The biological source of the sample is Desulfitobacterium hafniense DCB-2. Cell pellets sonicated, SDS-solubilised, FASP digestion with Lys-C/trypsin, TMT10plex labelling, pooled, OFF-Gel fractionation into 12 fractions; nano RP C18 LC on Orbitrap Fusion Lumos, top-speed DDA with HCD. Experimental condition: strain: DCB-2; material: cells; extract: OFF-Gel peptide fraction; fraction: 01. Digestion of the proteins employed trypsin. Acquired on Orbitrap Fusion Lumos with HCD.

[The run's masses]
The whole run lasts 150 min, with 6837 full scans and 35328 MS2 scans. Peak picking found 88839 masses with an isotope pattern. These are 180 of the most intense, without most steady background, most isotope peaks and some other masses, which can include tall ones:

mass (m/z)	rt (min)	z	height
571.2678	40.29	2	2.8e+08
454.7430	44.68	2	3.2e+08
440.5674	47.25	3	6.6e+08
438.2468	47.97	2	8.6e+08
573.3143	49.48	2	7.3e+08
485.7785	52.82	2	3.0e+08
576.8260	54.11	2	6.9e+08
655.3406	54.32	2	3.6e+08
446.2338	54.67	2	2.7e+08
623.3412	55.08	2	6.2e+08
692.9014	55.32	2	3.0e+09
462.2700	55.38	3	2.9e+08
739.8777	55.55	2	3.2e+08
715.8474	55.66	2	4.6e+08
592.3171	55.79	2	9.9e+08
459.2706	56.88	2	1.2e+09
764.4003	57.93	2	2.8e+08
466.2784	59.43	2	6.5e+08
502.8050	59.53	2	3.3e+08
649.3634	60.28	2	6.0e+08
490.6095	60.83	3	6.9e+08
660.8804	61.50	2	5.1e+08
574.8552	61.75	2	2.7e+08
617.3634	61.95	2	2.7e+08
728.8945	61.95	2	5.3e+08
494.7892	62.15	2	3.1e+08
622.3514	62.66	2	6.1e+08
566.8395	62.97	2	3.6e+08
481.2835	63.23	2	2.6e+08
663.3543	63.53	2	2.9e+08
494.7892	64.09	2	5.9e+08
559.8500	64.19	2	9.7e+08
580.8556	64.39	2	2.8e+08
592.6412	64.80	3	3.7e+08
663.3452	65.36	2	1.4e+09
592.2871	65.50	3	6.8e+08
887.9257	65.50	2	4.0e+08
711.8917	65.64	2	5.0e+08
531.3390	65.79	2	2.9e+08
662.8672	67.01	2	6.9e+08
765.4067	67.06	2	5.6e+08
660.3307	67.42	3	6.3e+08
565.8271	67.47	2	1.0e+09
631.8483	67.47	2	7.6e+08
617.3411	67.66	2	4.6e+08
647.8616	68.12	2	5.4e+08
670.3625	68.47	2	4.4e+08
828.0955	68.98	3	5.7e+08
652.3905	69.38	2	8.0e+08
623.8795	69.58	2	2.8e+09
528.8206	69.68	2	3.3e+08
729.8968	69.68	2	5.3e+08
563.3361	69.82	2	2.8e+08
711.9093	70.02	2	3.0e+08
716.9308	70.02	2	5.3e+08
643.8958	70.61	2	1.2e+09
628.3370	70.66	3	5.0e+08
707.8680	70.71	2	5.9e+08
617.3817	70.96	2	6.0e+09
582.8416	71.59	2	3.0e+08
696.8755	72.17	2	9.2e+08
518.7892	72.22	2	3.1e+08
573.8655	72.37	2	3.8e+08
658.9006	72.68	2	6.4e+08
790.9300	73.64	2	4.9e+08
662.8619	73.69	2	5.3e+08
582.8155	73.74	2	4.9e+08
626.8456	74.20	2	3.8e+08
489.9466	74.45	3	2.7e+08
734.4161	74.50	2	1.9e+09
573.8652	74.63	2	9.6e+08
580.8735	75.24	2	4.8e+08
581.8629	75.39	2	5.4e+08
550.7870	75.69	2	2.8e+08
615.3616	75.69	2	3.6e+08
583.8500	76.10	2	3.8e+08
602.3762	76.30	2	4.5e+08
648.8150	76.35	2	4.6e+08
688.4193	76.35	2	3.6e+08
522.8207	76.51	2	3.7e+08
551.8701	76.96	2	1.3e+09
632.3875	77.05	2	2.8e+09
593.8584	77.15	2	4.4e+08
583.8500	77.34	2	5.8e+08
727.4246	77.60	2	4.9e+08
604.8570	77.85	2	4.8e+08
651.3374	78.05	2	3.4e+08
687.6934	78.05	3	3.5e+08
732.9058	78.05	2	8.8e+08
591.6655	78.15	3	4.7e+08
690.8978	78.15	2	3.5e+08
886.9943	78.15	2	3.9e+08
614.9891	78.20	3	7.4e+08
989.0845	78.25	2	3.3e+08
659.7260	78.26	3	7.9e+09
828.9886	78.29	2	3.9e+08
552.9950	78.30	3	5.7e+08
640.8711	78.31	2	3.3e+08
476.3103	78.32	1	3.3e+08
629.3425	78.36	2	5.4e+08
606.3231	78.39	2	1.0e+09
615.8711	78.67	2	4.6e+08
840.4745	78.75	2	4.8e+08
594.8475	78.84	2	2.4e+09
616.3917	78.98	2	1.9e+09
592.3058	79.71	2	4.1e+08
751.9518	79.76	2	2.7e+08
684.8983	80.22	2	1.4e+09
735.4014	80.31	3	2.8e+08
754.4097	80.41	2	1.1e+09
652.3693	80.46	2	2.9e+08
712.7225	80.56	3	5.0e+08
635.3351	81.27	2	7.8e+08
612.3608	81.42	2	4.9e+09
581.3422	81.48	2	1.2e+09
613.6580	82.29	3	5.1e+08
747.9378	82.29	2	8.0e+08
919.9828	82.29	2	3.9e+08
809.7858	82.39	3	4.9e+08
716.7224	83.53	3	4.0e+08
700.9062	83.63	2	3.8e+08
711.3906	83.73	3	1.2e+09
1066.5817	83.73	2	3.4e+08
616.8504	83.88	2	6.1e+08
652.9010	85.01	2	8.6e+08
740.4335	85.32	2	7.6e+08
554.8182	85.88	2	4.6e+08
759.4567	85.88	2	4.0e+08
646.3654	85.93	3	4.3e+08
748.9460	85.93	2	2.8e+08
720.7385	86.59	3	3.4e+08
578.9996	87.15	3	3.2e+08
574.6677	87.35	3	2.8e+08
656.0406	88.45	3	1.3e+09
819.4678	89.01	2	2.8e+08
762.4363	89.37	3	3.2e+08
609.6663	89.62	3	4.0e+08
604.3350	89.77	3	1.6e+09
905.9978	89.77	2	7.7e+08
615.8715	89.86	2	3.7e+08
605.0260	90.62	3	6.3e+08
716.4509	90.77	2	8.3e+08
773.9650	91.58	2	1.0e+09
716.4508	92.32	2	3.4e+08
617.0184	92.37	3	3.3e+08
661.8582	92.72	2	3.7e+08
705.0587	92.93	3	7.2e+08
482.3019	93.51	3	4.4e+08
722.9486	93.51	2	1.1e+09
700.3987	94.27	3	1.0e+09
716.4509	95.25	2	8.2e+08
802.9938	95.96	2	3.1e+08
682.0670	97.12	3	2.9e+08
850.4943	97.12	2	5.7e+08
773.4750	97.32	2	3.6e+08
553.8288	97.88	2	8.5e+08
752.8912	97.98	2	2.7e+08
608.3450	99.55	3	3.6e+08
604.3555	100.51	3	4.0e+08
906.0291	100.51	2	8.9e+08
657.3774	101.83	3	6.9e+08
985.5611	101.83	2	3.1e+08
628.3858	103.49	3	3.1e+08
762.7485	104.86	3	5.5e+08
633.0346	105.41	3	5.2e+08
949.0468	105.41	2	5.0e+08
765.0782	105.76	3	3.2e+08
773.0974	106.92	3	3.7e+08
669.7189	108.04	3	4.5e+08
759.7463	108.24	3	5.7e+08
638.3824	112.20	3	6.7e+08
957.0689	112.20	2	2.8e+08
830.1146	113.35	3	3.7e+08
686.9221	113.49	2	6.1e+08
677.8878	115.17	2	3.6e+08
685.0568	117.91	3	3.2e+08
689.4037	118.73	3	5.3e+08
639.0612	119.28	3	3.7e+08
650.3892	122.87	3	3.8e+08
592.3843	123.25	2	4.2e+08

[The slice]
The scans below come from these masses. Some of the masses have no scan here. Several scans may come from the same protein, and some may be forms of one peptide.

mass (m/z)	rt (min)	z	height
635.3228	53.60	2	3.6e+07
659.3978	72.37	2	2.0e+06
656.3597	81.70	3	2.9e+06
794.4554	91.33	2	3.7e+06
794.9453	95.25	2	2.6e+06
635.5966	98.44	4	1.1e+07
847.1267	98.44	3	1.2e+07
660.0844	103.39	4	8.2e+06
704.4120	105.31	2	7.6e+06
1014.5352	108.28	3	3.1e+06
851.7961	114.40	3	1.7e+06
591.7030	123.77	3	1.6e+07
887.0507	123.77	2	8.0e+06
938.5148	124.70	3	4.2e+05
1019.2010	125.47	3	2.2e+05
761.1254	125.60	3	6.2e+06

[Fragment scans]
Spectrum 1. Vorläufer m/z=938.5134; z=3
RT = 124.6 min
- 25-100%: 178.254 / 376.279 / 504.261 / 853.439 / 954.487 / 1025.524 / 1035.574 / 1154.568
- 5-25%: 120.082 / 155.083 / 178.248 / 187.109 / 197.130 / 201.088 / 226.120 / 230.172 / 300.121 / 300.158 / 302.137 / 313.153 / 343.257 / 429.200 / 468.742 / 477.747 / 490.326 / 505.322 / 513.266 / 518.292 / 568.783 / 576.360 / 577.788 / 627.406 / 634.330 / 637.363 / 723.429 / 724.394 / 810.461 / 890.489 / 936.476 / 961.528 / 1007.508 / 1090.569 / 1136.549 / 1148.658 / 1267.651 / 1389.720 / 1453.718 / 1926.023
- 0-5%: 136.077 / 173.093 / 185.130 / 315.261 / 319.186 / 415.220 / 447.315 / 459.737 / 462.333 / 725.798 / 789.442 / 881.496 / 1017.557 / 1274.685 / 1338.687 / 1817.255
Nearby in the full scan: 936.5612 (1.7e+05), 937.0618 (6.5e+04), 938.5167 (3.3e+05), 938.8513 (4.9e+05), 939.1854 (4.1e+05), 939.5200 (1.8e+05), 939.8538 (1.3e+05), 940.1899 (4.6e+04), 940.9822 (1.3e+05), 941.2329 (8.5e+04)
Leading candidate: [TMT6plex]-IFM[Oxidation]SETAELADVILPGASFAEK[TMT6plex]
Estimated probability: 99%
Source protein: Formate dehydrogenase, alpha subunit (Dhaf_1398, B8FNS9)
Peak identities: 1035.574 (y8+), 1154.568 (b8+), 376.279 (y1+), 954.487 (b6+), 1025.524 (b7+), 853.439 (b5+), 576.360 (y3+), 810.461 (y5+), 1148.658 (y9+), 230.172 (whole tag), 505.322 (y2+), 723.429 (y4+), 1453.718 (b11+), 1389.720 (b11-CH4SO+), 300.158 (LAD internal), 1090.569 (b8-CH4SO+), 637.363 (b3+), 936.476 (b6-H2O+), 201.088 (AE internal), 518.292 (y8++), 155.083 (PG internal), 302.137 (ETA internal), 961.528 (b7-CH4SO+), 343.257 (b1+), 1267.651 (b9+), 890.489 (b6-CH4SO+), 490.326 (b2+), 226.120 (PGA internal), 429.200 (ELAD internal), 724.394 (b4+), 313.153 (PGAS internal), 1007.508 (b7-H2O+), 120.082 (F immonium), 1136.549 (b8-H2O+), 1274.685 (b10-CH4SO+), 789.442 (b5-CH4SO+), 462.333 (a2+), 173.093 (TA internal), 315.261 (a1+), 1338.687 (b10+), 185.130 (LA internal), 881.496 (y6+), 1017.557 (y8-H2O+), 415.220 (TAEL internal)

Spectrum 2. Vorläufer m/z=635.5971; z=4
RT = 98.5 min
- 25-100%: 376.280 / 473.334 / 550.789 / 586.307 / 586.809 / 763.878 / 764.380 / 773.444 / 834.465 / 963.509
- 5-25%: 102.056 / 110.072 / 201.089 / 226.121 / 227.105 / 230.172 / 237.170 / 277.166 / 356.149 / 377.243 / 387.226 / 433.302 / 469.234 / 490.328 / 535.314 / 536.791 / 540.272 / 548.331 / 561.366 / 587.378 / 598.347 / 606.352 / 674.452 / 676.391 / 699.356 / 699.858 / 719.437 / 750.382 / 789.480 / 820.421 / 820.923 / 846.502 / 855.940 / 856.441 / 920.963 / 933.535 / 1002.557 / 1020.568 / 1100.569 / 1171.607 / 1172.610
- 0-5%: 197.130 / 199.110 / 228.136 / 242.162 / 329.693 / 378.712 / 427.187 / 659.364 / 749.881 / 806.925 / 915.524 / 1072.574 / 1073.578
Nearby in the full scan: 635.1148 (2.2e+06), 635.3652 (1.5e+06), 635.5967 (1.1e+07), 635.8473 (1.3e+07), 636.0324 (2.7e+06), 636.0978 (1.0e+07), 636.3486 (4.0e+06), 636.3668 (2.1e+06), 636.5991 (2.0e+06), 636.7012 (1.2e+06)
Leading candidate: [TMT6plex]-FSAALDEHAPEELAELNPK[TMT6plex]
Estimated probability: 99%
Source protein: Formate dehydrogenase, alpha subunit (Dhaf_1398, B8FNS9)
Peak identities: 473.334 (y2+), 764.380 (b12++ isotope), 376.280 (y1+), 963.509 (b7+), 586.809 (b9++ isotope), 763.878 (b12++), 586.307 (b9++), 834.465 (b6+), 550.789 (b8++), 230.172 (whole tag), 356.149 (PEE internal), 237.170 (y2++), 1172.610 (b9+ isotope), 1171.607 (b9+), 110.072 (H immonium), 699.858 (b11++ isotope), 587.378 (y3+), 1100.569 (b8+), 227.105 (PE internal), 699.356 (b11++), 606.352 (b4+), 820.421 (b13++), 469.234 (PEEL internal), 377.243 (b1+), 102.056 (E immonium), 719.437 (b5+), 535.314 (b3+), 201.089 (AE internal), 855.940 (b14++), 540.272 (PEELA internal), 1073.578 (a8+ isotope), 199.110 (PE-CO internal), 1072.574 (a8+), 427.187 (APEE internal), 228.136 (LN internal)
Further peaks fit a co-eluting peptide: [TMT6plex]-FIALDGSSLPQDGK[TMT6plex], charge 3, m/z 636.03; its peaks: 433.302 (y2+), 490.328 (b2+), 548.331 (y3+), 561.366 (b3+), 674.452 (b4+), 676.391 (y4+), 773.444 (y5+), 789.480 (b5+), 846.502 (b6+), 933.535 (b7+), 1020.568 (b8+)

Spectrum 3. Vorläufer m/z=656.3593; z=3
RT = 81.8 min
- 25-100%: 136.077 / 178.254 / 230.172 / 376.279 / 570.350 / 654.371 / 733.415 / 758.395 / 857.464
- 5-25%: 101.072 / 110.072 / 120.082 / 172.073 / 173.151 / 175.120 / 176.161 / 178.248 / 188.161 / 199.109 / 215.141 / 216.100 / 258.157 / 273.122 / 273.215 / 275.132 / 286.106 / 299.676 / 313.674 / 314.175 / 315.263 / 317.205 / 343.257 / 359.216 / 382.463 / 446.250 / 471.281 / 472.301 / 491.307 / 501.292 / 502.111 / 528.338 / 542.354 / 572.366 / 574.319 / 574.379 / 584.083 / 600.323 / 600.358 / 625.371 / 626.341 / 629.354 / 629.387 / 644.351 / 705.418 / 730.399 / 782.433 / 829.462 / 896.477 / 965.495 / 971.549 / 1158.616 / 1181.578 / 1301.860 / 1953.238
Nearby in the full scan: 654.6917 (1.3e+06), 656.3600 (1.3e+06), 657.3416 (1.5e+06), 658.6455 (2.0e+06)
Leading candidate: [TMT6plex]-ESPTNVLTNGAYDK[TMT6plex]
Estimated probability: 99%
Source protein: Formate dehydrogenase, alpha subunit (Dhaf_1398, B8FNS9)
Peak identities: 230.172 (whole tag), 758.395 (b5+), 136.077 (Y immonium), 376.279 (y1+), 654.371 (y3+), 857.464 (b6+), 491.307 (y2+), 446.250 (b2+), 896.477 (y6+), 359.216 (b1+), 626.341 (b4-H2O+), 730.399 (a5+), 644.351 (b4+), 782.433 (y5+), 273.122 (TNG internal)

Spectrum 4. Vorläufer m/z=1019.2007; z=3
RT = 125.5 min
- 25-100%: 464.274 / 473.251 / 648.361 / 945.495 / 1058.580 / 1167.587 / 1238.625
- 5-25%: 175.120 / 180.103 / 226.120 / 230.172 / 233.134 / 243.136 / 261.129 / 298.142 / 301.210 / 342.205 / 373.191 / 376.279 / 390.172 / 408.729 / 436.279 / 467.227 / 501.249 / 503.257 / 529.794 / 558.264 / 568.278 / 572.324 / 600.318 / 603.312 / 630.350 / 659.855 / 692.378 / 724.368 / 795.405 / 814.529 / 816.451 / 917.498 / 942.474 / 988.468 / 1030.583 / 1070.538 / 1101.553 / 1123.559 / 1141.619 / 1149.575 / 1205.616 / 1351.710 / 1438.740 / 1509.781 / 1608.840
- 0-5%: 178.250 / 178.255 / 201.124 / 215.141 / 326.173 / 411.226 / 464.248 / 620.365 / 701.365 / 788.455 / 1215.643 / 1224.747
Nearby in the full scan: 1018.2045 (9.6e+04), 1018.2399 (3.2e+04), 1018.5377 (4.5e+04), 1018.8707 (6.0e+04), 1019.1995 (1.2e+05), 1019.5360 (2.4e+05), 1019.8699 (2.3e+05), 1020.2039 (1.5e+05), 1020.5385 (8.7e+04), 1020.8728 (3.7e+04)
Leading candidate: [TMT6plex]-AYPSPAEIM[Oxidation]LEVASLAPQFAGVTYER
Estimated probability: 99%
Source protein: Formate dehydrogenase, alpha subunit (Dhaf_1398, B8FNS9)
Peak identities: 945.495 (b7+), 1167.587 (y10+), 648.361 (b4+), 1058.580 (b8+), 464.274 (b2+), 1238.625 (y11+), 816.451 (b6+), 261.129 (IM[Oxidation] internal), 390.172 (EIM[Oxidation] internal), 230.172 (whole tag), 1205.616 (b9+), 298.142 (PAE internal), 1438.740 (y13+), 175.120 (y1+), 226.120 (PQ internal), 630.350 (b4-H2O+), 243.136 (EI internal), 795.405 (y7+), 373.191 (PQF internal), 1509.781 (y14+), 942.474 (y8+), 724.368 (y6+), 1351.710 (y12+), 301.210 (b1+), 917.498 (a7+), 233.134 (IM[Oxidation]-CO internal), 568.278 (y4+), 1141.619 (b9-CH4SO+), 436.279 (a2+), 342.205 (LEV internal), 1030.583 (a8+), 558.264 (PAEIM[Oxidation] internal), 501.249 (PQFAG internal), 1608.840 (y15+), 600.318 (PQFAGV internal), 1149.575 (y10-H2O+), 1070.538 (y9+), 467.227 (y3+), 503.257 (EIM[Oxidation]L internal), 788.455 (a6+), 215.141 (EI-CO internal), 411.226 (PAEI internal), 201.124 (SL internal), 620.365 (a4+)

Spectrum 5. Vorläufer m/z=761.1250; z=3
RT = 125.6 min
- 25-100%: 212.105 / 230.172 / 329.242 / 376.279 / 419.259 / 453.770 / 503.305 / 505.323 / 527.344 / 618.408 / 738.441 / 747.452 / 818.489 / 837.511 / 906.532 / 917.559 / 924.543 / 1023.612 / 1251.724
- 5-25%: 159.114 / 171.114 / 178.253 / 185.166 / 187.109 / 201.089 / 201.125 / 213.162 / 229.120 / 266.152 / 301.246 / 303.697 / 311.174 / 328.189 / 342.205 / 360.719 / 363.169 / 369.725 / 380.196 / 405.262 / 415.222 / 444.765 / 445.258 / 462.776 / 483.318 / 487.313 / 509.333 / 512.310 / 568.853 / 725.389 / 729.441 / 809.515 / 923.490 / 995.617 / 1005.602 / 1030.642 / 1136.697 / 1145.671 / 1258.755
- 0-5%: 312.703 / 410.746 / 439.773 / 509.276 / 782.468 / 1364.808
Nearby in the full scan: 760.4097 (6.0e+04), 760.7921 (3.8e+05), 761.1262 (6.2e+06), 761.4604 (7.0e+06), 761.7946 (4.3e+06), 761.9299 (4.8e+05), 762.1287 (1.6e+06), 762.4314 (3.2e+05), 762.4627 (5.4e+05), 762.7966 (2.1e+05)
Leading candidate: [TMT6plex]-VPTPNVSVIDLVAEIEK[TMT6plex]
Estimated probability: 99%
Source protein: Glyceraldehyde-3-phosphate dehydrogenase (Dhaf_2781, B8FX86)
Peak identities: 527.344 (b3+), 505.323 (y2+), 818.489 (y5+), 738.441 (b5+), 906.532 (b7-H2O+), 376.279 (y1+), 618.408 (y3+), 747.452 (y4+), 837.511 (b6+), 230.172 (whole tag), 924.543 (b7+), 1251.724 (b10+), 329.242 (b1+), 1023.612 (b8+), 917.559 (y6+), 212.105 (PN internal), 328.189 (VID internal), 229.120 (ID internal), 187.109 (VS internal), 415.222 (SVID internal), 159.114 (VS-CO internal), 509.333 (b3-H2O+), 729.441 (y4-H2O+), 1145.671 (y8+), 809.515 (a6+), 311.174 (PNV internal), 301.246 (a1+), 185.166 (VI-CO internal), 201.125 (ID-CO internal), 487.313 (y2-H2O+), 1030.642 (y7+), 995.617 (a8+), 213.162 (VI internal), 1136.697 (b9+), 1005.602 (b8-H2O+), 171.114 (VA internal), 201.089 (AE internal), 1258.755 (y9+), 342.205 (IDL internal), 509.276 (PTPNV internal), 1364.808 (b11+)

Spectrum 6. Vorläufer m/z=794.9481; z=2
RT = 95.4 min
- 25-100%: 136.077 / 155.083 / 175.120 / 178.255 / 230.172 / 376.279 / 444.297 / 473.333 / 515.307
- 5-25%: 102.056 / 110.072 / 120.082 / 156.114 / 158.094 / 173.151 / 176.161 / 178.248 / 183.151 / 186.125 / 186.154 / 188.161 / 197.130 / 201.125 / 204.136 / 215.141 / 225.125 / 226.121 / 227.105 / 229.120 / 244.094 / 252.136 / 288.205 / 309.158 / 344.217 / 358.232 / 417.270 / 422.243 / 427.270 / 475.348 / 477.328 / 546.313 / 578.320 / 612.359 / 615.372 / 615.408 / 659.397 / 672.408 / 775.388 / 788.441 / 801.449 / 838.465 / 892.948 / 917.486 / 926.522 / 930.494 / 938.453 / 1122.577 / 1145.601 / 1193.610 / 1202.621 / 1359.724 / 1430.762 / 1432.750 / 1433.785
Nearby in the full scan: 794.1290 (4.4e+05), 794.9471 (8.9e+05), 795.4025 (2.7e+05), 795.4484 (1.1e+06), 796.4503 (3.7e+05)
Leading candidate: [TMT6plex]-NTTIEELN[Deamidated]GVLR
Estimated probability: 99%
Source protein: Glyceraldehyde-3-phosphate dehydrogenase (Dhaf_2781, B8FX86)
Peak identities: 230.172 (whole tag), 444.297 (y4+), 175.120 (y1+), 1202.621 (b9+), 917.486 (b6+), 788.441 (b5+), 1145.601 (b8+), 344.217 (b1+), 546.313 (b3+), 801.449 (y7+), 659.397 (b4+), 158.094 (y1-NH3+), 417.270 (a2+), 930.494 (y8+), 672.408 (y6+), 102.056 (E immonium), 427.270 (y4-NH3+), 288.205 (y2+)

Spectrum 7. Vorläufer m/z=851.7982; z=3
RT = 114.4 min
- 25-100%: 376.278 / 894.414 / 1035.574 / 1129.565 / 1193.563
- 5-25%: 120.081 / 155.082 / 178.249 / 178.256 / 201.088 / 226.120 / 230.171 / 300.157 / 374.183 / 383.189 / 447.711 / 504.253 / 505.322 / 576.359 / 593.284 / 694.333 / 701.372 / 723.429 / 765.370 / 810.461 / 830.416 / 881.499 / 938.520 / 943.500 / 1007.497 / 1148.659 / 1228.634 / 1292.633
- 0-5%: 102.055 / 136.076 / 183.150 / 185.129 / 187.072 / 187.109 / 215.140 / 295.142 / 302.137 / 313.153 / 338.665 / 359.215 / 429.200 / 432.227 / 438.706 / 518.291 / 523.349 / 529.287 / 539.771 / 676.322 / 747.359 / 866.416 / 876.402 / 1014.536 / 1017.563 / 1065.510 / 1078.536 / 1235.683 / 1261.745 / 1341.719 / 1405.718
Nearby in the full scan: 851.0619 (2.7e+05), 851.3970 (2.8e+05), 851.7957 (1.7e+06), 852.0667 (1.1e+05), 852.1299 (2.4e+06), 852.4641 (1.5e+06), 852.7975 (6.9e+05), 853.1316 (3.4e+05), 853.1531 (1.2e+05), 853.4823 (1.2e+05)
Relative to scan 1, the neutral mass is about 260.15 Da lighter. Shared peaks include that scan's y2+, y3+, y4+, y5+, y6+, y8+, y8++ and y9+. Moved by the same mass: scan 1's b5+ to 593.284 (b3+ here), b6+ to 694.333 (b4+ here), b7+ to 765.370 (b5+ here), b8+ to 894.414 (b6+ here), b9+ to 1007.497 (b7+ here).
Leading candidate: [TMT6plex]-M[Oxidation]SETAELADVILPGASFAEK[TMT6plex]
Estimated probability: 99%
Source protein: Formate dehydrogenase, alpha subunit (Dhaf_1398, B8FNS9)
Peak identities: 894.414 (b6+), 1035.574 (y8+), 1193.563 (b9+), 1129.565 (b9-CH4SO+), 376.278 (y1+), 230.171 (whole tag), 765.370 (b5+), 576.359 (y3+), 830.416 (b6-CH4SO+), 505.322 (y2+), 694.333 (b4+), 938.520 (y7+), 810.461 (y5+), 300.157 (LAD internal), 723.429 (y4+), 155.082 (PG internal), 1148.659 (y9+), 1007.497 (b7+), 226.120 (PGA internal), 943.500 (b7-CH4SO+), 593.284 (b3+), 1228.634 (b10-CH4SO+), 1292.633 (b10+), 701.372 (b5-CH4SO+), 881.499 (y6+), 120.081 (F immonium), 201.088 (AE internal), 313.153 (PGAS internal), 1017.563 (y8-H2O+), 529.287 (b3-CH4SO+), 185.129 (LA internal), 1078.536 (b8+), 518.291 (y8++), 676.322 (b4-H2O+), 102.055 (E immonium), 1014.536 (b8-CH4SO+), 302.137 (ETA internal), 876.402 (b6-H2O+), 866.416 (a6+), 187.072 (AD internal), 429.200 (ELAD internal), 1261.745 (y10+), 1341.719 (b11-CH4SO+), 747.359 (b5-H2O+), 1405.718 (b11+)

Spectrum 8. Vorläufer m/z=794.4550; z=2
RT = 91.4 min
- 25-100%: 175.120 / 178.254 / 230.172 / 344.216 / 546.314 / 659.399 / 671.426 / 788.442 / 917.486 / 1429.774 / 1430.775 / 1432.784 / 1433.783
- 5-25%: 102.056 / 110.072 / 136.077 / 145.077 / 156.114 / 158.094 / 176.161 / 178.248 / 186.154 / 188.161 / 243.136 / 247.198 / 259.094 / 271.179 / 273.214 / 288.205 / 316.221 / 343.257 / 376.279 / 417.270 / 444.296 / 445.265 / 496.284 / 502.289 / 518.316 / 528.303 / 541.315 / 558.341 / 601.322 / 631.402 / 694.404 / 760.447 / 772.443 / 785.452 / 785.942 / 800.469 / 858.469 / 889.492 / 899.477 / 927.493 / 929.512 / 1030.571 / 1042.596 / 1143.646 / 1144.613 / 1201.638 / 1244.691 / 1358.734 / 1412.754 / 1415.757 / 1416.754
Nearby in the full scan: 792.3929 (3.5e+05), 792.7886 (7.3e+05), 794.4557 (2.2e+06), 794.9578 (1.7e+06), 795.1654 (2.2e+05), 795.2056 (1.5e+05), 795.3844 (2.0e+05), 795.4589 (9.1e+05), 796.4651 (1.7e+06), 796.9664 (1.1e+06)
Relative to scan 6, the neutral mass is about 0.99 Da lighter. Shared peaks include scan 6's b1+, b3+, b4+, b5+, b6+, y1+, y2+ and y4+. Shifted by that mass: that scan's b8+ to 1144.613, b9+ to 1201.638, y6+ to 671.426, y7+ to 800.469, y8+ to 929.512.
Leading candidate: [TMT6plex]-NTTIEELNGVLR
Estimated probability: 99%
Source protein: Glyceraldehyde-3-phosphate dehydrogenase (Dhaf_2781, B8FX86)
Peak identities: 230.172 (whole tag), 175.120 (y1+), 917.486 (b6+), 788.442 (b5+), 546.314 (b3+), 344.216 (b1+), 671.426 (y6+), 659.399 (b4+), 1143.646 (y10+), 445.265 (b2+), 929.512 (y8+), 800.469 (y7+), 1042.596 (y9+), 271.179 (y2-NH3+), 1030.571 (b7+), 1201.638 (b9+), 785.942 (prec-NH3++), 1144.613 (b8+), 1244.691 (y11+), 316.221 (a1+), 889.492 (a6+), 417.270 (a2+), 528.303 (b3-H2O+), 158.094 (y1-NH3+), 444.296 (y4+), 541.315 (y5-NH3+), 518.316 (a3+), 288.205 (y2+), 631.402 (a4+), 102.056 (E immonium), 259.094 (EE internal), 243.136 (IE internal), 558.341 (y5+), 760.447 (a5+), 899.477 (b6-H2O+), 785.452 (prec-H2O++)

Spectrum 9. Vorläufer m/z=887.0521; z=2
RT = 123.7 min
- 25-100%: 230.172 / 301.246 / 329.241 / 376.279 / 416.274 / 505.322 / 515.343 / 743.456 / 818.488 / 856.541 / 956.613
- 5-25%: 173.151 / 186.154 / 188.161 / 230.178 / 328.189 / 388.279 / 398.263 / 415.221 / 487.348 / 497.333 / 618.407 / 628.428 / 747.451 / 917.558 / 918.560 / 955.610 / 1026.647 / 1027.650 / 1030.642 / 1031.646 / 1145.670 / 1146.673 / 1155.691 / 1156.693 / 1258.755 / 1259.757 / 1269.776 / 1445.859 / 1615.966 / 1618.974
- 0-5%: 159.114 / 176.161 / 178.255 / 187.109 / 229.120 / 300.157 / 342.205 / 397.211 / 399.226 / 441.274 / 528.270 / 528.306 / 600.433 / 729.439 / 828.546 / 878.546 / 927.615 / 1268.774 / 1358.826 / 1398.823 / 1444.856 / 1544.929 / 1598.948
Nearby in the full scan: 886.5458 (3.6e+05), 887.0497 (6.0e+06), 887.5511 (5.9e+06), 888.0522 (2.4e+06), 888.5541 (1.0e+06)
Compared with scan 5, this peptide measures about 508.26 Da lighter. Recurring here: scan 5's y2+, y3+, y4+, y5+, y6+, y7+, y8+ and y9+. Moved by the same mass: scan 5's b7+ to 416.274 (b2+ here), b8+ to 515.343 (b3+ here), b9+ to 628.428 (b4+ here), b10+ to 743.456 (b5+ here), b11+ to 856.541 (b6+ here).
Leading candidate: [TMT6plex]-VSVIDLVAEIEK[TMT6plex]
Estimated probability: 99%
Source protein: Glyceraldehyde-3-phosphate dehydrogenase (Dhaf_2781, B8FX86)
Peak identities: 230.172 (whole tag), 743.456 (b5+), 416.274 (b2+), 515.343 (b3+), 376.279 (y1+), 329.241 (b1+), 856.541 (b6+), 301.246 (a1+), 818.488 (y5+), 505.322 (y2+), 955.610 (b7+), 618.407 (y3+), 487.348 (a3+), 1031.646 (y7+ isotope), 628.428 (b4+), 1030.642 (y7+), 747.451 (y4+), 918.560 (y6+ isotope), 917.558 (y6+), 1026.647 (b8+), 1155.691 (b9+), 1145.670 (y8+), 497.333 (b3-H2O+), 415.221 (SVID internal), 1258.755 (y9+), 398.263 (b2-H2O+), 388.279 (a2+), 328.189 (VID internal), 600.433 (a4+), 1444.856 (y11+), 828.546 (a6+), 229.120 (ID internal), 187.109 (SV internal), 159.114 (SV-CO internal), 300.157 (VAE internal), 1268.774 (b10+), 399.226 (DLVA internal), 927.615 (a7+), 342.205 (IDL internal), 729.439 (y4-H2O+), 441.274 (VIDL internal)

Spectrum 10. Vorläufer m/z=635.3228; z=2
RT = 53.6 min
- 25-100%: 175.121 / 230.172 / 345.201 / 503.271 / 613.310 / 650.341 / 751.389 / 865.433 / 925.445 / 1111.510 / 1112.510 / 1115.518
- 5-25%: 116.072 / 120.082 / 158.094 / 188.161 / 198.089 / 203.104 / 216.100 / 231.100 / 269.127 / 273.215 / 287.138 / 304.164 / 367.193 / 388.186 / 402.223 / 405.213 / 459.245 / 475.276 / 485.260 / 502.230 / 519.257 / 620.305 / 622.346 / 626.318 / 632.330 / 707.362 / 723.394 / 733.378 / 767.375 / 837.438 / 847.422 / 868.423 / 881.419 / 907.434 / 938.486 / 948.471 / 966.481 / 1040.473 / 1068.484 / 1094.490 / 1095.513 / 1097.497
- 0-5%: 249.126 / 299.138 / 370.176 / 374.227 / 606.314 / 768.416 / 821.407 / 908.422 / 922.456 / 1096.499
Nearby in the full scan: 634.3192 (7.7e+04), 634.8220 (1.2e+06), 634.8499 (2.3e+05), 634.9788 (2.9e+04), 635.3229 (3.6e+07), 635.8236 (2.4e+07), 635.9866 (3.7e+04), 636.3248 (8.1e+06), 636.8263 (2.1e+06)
Leading candidate: [TMT6plex]-DGTFTNTER
Estimated probability: 99%
Source protein: Formate dehydrogenase, alpha subunit (Dhaf_1398, B8FNS9)
Peak identities: 925.445 (y8+), 175.121 (y1+), 650.341 (b4+), 503.271 (b3+), 865.433 (b6+), 751.389 (b5+), 345.201 (b1+), 230.172 (whole tag), 622.346 (a4+), 733.378 (b5-H2O+), 120.082 (F immonium), 158.094 (y1-NH3+), 626.318 (prec-H2O++), 475.276 (a3+), 402.223 (b2+), 723.394 (a5+), 502.230 (y4-NH3+), 966.481 (b7+), 767.375 (y6+), 216.100 (TN internal), 304.164 (y2+), 620.305 (y5+), 938.486 (a7+), 837.438 (a6+), 287.138 (y2-NH3+), 388.186 (y3-NH3+), 948.471 (b7-H2O+), 485.260 (b3-H2O+), 231.100 (TE internal), 907.434 (y8-H2O+), 519.257 (y4+), 405.213 (y3+), 198.089 (TN-H2O internal), 868.423 (y7+), 847.422 (b6-H2O+), 632.330 (b4-H2O+), 203.104 (TE-CO internal), 908.422 (y8-NH3+), 374.227 (a2+), 249.126 (TF internal)

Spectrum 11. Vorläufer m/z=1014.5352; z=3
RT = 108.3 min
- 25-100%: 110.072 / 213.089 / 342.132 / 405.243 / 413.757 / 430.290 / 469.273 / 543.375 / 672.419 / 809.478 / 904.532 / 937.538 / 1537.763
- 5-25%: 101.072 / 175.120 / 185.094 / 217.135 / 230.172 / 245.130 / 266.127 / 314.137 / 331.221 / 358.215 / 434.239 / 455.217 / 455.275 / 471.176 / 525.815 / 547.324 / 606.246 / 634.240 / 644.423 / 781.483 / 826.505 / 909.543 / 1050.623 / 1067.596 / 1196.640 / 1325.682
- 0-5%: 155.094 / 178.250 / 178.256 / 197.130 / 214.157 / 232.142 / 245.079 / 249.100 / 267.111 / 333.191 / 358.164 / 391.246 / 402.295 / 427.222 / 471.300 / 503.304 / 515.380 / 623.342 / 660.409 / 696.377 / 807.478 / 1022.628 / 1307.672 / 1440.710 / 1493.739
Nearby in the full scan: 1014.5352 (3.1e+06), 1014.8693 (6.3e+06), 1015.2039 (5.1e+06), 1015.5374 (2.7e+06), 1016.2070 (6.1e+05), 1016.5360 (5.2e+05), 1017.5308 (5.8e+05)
Leading candidate: [TMT6plex]-TVIEHQLPDELPDEEYPFLLTTGR
Estimated probability: 99%
Source protein: Formate dehydrogenase, alpha subunit (Dhaf_1398, B8FNS9)
Peak identities: 672.419 (b4+), 469.273 (b6++), 809.478 (b5+), 342.132 (PDE internal), 405.243 (b5++), 1537.763 (y13+), 110.072 (H immonium), 543.375 (b3+), 213.089 (PD internal), 904.532 (y8+), 937.538 (b6+), 430.290 (b2+), 1325.682 (y11+), 1067.596 (y9+), 781.483 (a5+), 644.423 (a4+), 1050.623 (b7+), 471.176 (PDEE internal), 358.215 (PFL internal), 331.221 (b1+), 245.130 (PF internal), 455.217 (LPDE internal), 1196.640 (y10+), 525.815 (b7++), 185.094 (PD-CO internal), 266.127 (HQ internal), 909.543 (a6+), 101.072 (Q immonium), 217.135 (PF-CO internal), 434.239 (y4+), 230.172 (whole tag), 547.324 (y5+), 634.240 (PDEEY internal), 175.120 (y1+), 1440.710 (y12+), 515.380 (a3+), 660.409 (y6+), 402.295 (a2+), 807.478 (y7+), 245.079 (DE internal), 267.111 (EH internal), 696.377 (b10++), 333.191 (y3+), 1307.672 (y11-H2O+), 249.100 (EH-H2O internal), 358.164 (DEL internal), 623.342 (b9-NH3++), 471.300 (PFLL internal), 232.142 (y2+), 1022.628 (a7+)

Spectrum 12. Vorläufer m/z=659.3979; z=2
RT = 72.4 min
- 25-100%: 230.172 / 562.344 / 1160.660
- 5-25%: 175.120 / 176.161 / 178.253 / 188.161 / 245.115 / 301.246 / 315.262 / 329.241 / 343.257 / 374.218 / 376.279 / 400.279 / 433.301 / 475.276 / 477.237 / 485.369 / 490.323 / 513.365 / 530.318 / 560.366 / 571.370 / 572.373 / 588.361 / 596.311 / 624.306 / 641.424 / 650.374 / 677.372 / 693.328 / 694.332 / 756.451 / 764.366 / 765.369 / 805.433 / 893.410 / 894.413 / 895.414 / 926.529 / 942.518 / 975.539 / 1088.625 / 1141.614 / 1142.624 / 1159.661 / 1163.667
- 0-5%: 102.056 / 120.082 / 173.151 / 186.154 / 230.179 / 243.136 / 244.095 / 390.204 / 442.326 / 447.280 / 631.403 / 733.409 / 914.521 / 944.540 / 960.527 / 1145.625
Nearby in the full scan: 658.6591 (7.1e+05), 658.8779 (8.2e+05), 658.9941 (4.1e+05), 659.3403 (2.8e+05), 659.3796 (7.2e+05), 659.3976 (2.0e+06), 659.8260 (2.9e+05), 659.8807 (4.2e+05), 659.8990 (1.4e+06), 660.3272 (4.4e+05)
Leading candidate: [TMT6plex]-LGIQDGEK[TMT6plex]
Estimated probability: 99%
Source protein: Formate dehydrogenase, alpha subunit (Dhaf_1398, B8FNS9)
Peak identities: 230.172 (whole tag), 562.344 (y3+), 376.279 (y1+), 400.279 (b2+), 756.451 (b5+), 975.539 (y7+), 343.257 (b1+), 315.262 (a1+), 513.365 (b3+), 485.369 (a3+), 805.433 (y5+), 677.372 (y4+), 641.424 (b4+), 942.518 (b7+), 914.521 (a7+), 102.056 (E immonium)

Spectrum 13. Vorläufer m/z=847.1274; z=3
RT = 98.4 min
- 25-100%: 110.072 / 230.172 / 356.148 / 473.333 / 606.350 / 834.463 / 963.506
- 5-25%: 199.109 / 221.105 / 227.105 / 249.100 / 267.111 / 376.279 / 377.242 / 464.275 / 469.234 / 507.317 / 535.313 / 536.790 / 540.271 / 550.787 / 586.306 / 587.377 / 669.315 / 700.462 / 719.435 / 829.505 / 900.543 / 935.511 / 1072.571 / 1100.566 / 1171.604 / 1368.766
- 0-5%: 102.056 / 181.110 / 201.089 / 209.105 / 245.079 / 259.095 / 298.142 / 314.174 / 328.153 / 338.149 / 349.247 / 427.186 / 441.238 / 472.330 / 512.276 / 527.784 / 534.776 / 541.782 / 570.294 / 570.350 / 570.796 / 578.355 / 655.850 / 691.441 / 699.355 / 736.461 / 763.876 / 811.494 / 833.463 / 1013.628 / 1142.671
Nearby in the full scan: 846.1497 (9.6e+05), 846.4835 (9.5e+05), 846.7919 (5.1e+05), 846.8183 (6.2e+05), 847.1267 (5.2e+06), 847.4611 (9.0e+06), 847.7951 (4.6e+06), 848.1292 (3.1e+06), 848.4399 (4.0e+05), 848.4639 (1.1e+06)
The same neutral mass as scan 2, at another charge and at about the same time. The peaks in common include that scan's b8++, b9+, b9++, b11++, b12++, y1+, y2+ and y3+.
Leading candidate: [TMT6plex]-FSAALDEHAPEELAELNPK[TMT6plex]
Estimated probability: 99%
Source protein: Formate dehydrogenase, alpha subunit (Dhaf_1398, B8FNS9)
Peak identities: 963.506 (b7+), 834.463 (b6+), 473.333 (y2+), 110.072 (H immonium), 606.350 (b4+), 230.172 (whole tag), 356.148 (PEE internal), 376.279 (y1+), 550.787 (b8++), 587.377 (y3+), 719.435 (b5+), 535.313 (b3+), 227.105 (PE internal), 935.511 (a7+), 1100.566 (b8+), 700.462 (y4+), 900.543 (y6+), 464.275 (b2+), 267.111 (EH internal), 377.242 (b1+), 1072.571 (a8+), 829.505 (y5+), 586.306 (b9++), 1171.604 (b9+), 469.234 (PEEL internal), 199.109 (PE-CO internal), 1368.766 (y10+), 249.100 (EH-H2O internal), 540.271 (PEELA internal), 669.315 (PEELAE internal), 507.317 (y7++), 763.876 (b12++), 1013.628 (y7+), 427.186 (APEE internal), 578.355 (a4+), 209.105 (HA internal), 349.247 (a1+), 338.149 (EHA internal), 699.355 (b11++), 570.350 (y3-NH3+), 181.110 (HA-CO internal), 298.142 (APE internal), 245.079 (DE internal), 201.089 (AE internal), 691.441 (a5+), 314.174 (ELA internal), 811.494 (y5-H2O+), 259.095 (EE internal), 102.056 (E immonium), 541.782 (b8-H2O++), 1142.671 (y8+)

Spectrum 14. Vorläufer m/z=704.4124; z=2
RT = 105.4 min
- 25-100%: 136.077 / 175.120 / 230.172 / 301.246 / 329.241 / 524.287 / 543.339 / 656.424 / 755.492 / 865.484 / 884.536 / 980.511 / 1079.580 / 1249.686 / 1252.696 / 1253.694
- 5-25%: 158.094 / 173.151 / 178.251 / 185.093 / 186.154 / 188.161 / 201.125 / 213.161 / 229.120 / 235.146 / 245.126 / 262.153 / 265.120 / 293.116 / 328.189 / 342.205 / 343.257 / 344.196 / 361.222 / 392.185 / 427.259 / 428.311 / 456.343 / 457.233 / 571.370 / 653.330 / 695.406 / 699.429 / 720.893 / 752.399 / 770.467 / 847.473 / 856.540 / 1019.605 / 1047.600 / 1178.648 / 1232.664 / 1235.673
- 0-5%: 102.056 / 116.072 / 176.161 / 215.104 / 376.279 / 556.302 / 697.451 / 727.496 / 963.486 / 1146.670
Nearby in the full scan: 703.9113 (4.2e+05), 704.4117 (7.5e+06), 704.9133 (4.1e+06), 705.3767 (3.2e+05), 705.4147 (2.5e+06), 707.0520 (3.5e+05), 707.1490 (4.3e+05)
Leading candidate: [TMT6plex]-VVDLVEYVSR
Estimated probability: 99%
Source protein: Glyceraldehyde-3-phosphate dehydrogenase (Dhaf_2781, B8FX86)
Peak identities: 230.172 (whole tag), 543.339 (b3+), 884.536 (b6+), 865.484 (y7+), 656.424 (b4+), 1079.580 (y9+), 175.120 (y1+), 755.492 (b5+), 524.287 (y4+), 329.241 (b1+), 136.077 (Y immonium), 301.246 (a1+), 980.511 (y8+), 245.126 (y2-NH3+), 1047.600 (b7+), 328.189 (VDL internal), 229.120 (DL internal), 428.311 (b2+), 158.094 (y1-NH3+), 262.153 (y2+), 752.399 (y6+), 392.185 (VEY internal), 457.233 (DLVE internal), 361.222 (y3+), 293.116 (EY internal), 653.330 (y5+), 265.120 (EY-CO internal), 1019.605 (a7+), 856.540 (a6+), 847.473 (y7-H2O+), 342.205 (LVE internal), 344.196 (y3-NH3+), 213.161 (LV internal), 201.125 (DL-CO internal), 695.406 (prec-H2O++), 427.259 (VDLV internal), 102.056 (E immonium), 1146.670 (b8+), 963.486 (y8-NH3+), 727.496 (a5+), 215.104 (VD internal)

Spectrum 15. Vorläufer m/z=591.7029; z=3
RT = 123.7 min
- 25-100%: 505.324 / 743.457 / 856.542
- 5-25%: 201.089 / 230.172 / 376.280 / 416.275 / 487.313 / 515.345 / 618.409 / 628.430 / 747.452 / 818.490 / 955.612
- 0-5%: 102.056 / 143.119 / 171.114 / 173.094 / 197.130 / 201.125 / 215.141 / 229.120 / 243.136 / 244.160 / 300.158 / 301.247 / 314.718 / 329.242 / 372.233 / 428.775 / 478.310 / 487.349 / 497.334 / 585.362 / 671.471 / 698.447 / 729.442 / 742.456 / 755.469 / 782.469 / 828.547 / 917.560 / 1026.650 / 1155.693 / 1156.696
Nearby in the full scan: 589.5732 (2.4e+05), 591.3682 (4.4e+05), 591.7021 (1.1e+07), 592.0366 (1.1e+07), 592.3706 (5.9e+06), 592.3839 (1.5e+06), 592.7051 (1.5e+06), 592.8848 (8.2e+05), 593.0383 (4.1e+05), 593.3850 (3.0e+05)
The same neutral mass as scan 9, at another charge and at about the same time. The peaks in common include scan 9's b8+, b9+, y1+, y2+, y3+, y4+, y5+ and y6+.
Leading candidate: [TMT6plex]-VSVIDLVAEIEK[TMT6plex]
Estimated probability: 99%
Source protein: Glyceraldehyde-3-phosphate dehydrogenase (Dhaf_2781, B8FX86)
Peak identities: 743.457 (b5+), 505.324 (y2+), 856.542 (b6+), 376.280 (y1+), 618.409 (y3+), 515.345 (b3+), 818.490 (y5+), 747.452 (y4+), 230.172 (whole tag), 628.430 (b4+), 416.275 (b2+), 955.612 (b7+), 201.089 (AE internal), 487.313 (y2-H2O+), 229.120 (ID internal), 329.242 (b1+), 729.442 (y4-H2O+), 215.141 (EI-CO internal), 1026.650 (b8+), 173.094 (AE-CO internal), 487.349 (a3+), 828.547 (a6+), 1156.696 (b9+ isotope), 1155.693 (b9+), 301.247 (a1+), 171.114 (VA internal), 497.334 (b3-H2O+), 102.056 (E immonium), 917.560 (y6+), 201.125 (ID-CO internal), 244.160 (y2-H2O++), 243.136 (EI internal), 143.119 (VA-CO internal), 300.158 (VAE internal)

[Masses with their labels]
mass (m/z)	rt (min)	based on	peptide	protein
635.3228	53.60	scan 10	[TMT6plex]-DGTFTNTER	Formate dehydrogenase, alpha subunit (B8FNS9)
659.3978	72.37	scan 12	[TMT6plex]-LGIQDGEK[TMT6plex]	Formate dehydrogenase, alpha subunit (B8FNS9)
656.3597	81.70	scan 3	[TMT6plex]-ESPTNVLTNGAYDK[TMT6plex]	Formate dehydrogenase, alpha subunit (B8FNS9)
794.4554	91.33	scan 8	[TMT6plex]-NTTIEELNGVLR	Glyceraldehyde-3-phosphate dehydrogenase (B8FX86)
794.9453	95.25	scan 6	[TMT6plex]-NTTIEELN[Deamidated]GVLR	Glyceraldehyde-3-phosphate dehydrogenase (B8FX86)
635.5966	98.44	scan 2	[TMT6plex]-FSAALDEHAPEELAELNPK[TMT6plex]	Formate dehydrogenase, alpha subunit (B8FNS9)
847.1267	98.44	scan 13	[TMT6plex]-FSAALDEHAPEELAELNPK[TMT6plex]	Formate dehydrogenase, alpha subunit (B8FNS9)
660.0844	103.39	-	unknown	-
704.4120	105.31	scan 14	[TMT6plex]-VVDLVEYVSR	Glyceraldehyde-3-phosphate dehydrogenase (B8FX86)
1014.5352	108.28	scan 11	[TMT6plex]-TVIEHQLPDELPDEEYPFLLTTGR	Formate dehydrogenase, alpha subunit (B8FNS9)
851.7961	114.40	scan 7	[TMT6plex]-M[Oxidation]SETAELADVILPGASFAEK[TMT6plex]	Formate dehydrogenase, alpha subunit (B8FNS9)
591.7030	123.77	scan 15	[TMT6plex]-VSVIDLVAEIEK[TMT6plex]	Glyceraldehyde-3-phosphate dehydrogenase (B8FX86)
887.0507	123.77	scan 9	[TMT6plex]-VSVIDLVAEIEK[TMT6plex]	Glyceraldehyde-3-phosphate dehydrogenase (B8FX86)
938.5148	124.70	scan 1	[TMT6plex]-IFM[Oxidation]SETAELADVILPGASFAEK[TMT6plex]	Formate dehydrogenase, alpha subunit (B8FNS9)
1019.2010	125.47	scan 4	[TMT6plex]-AYPSPAEIM[Oxidation]LEVASLAPQFAGVTYER	Formate dehydrogenase, alpha subunit (B8FNS9)
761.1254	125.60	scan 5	[TMT6plex]-VPTPNVSVIDLVAEIEK[TMT6plex]	Glyceraldehyde-3-phosphate dehydrogenase (B8FX86)

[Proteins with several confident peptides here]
- Scans 1, 2, 3, 4, 7, 10, 11, 12 and 13: 8 peptides of Formate dehydrogenase, alpha subunit (Dhaf_1398, B8FNS9). These scans cover residues 642-672, 706-731, 765-788, 799-817, 822-829 and 862-875 of its 893 residues.
- Scans 5, 6, 8, 9, 14 and 15: 4 peptides of Glyceraldehyde-3-phosphate dehydrogenase (Dhaf_2781, B8FX86). These scans cover residues 234-262 and 323-332 of its 334 residues.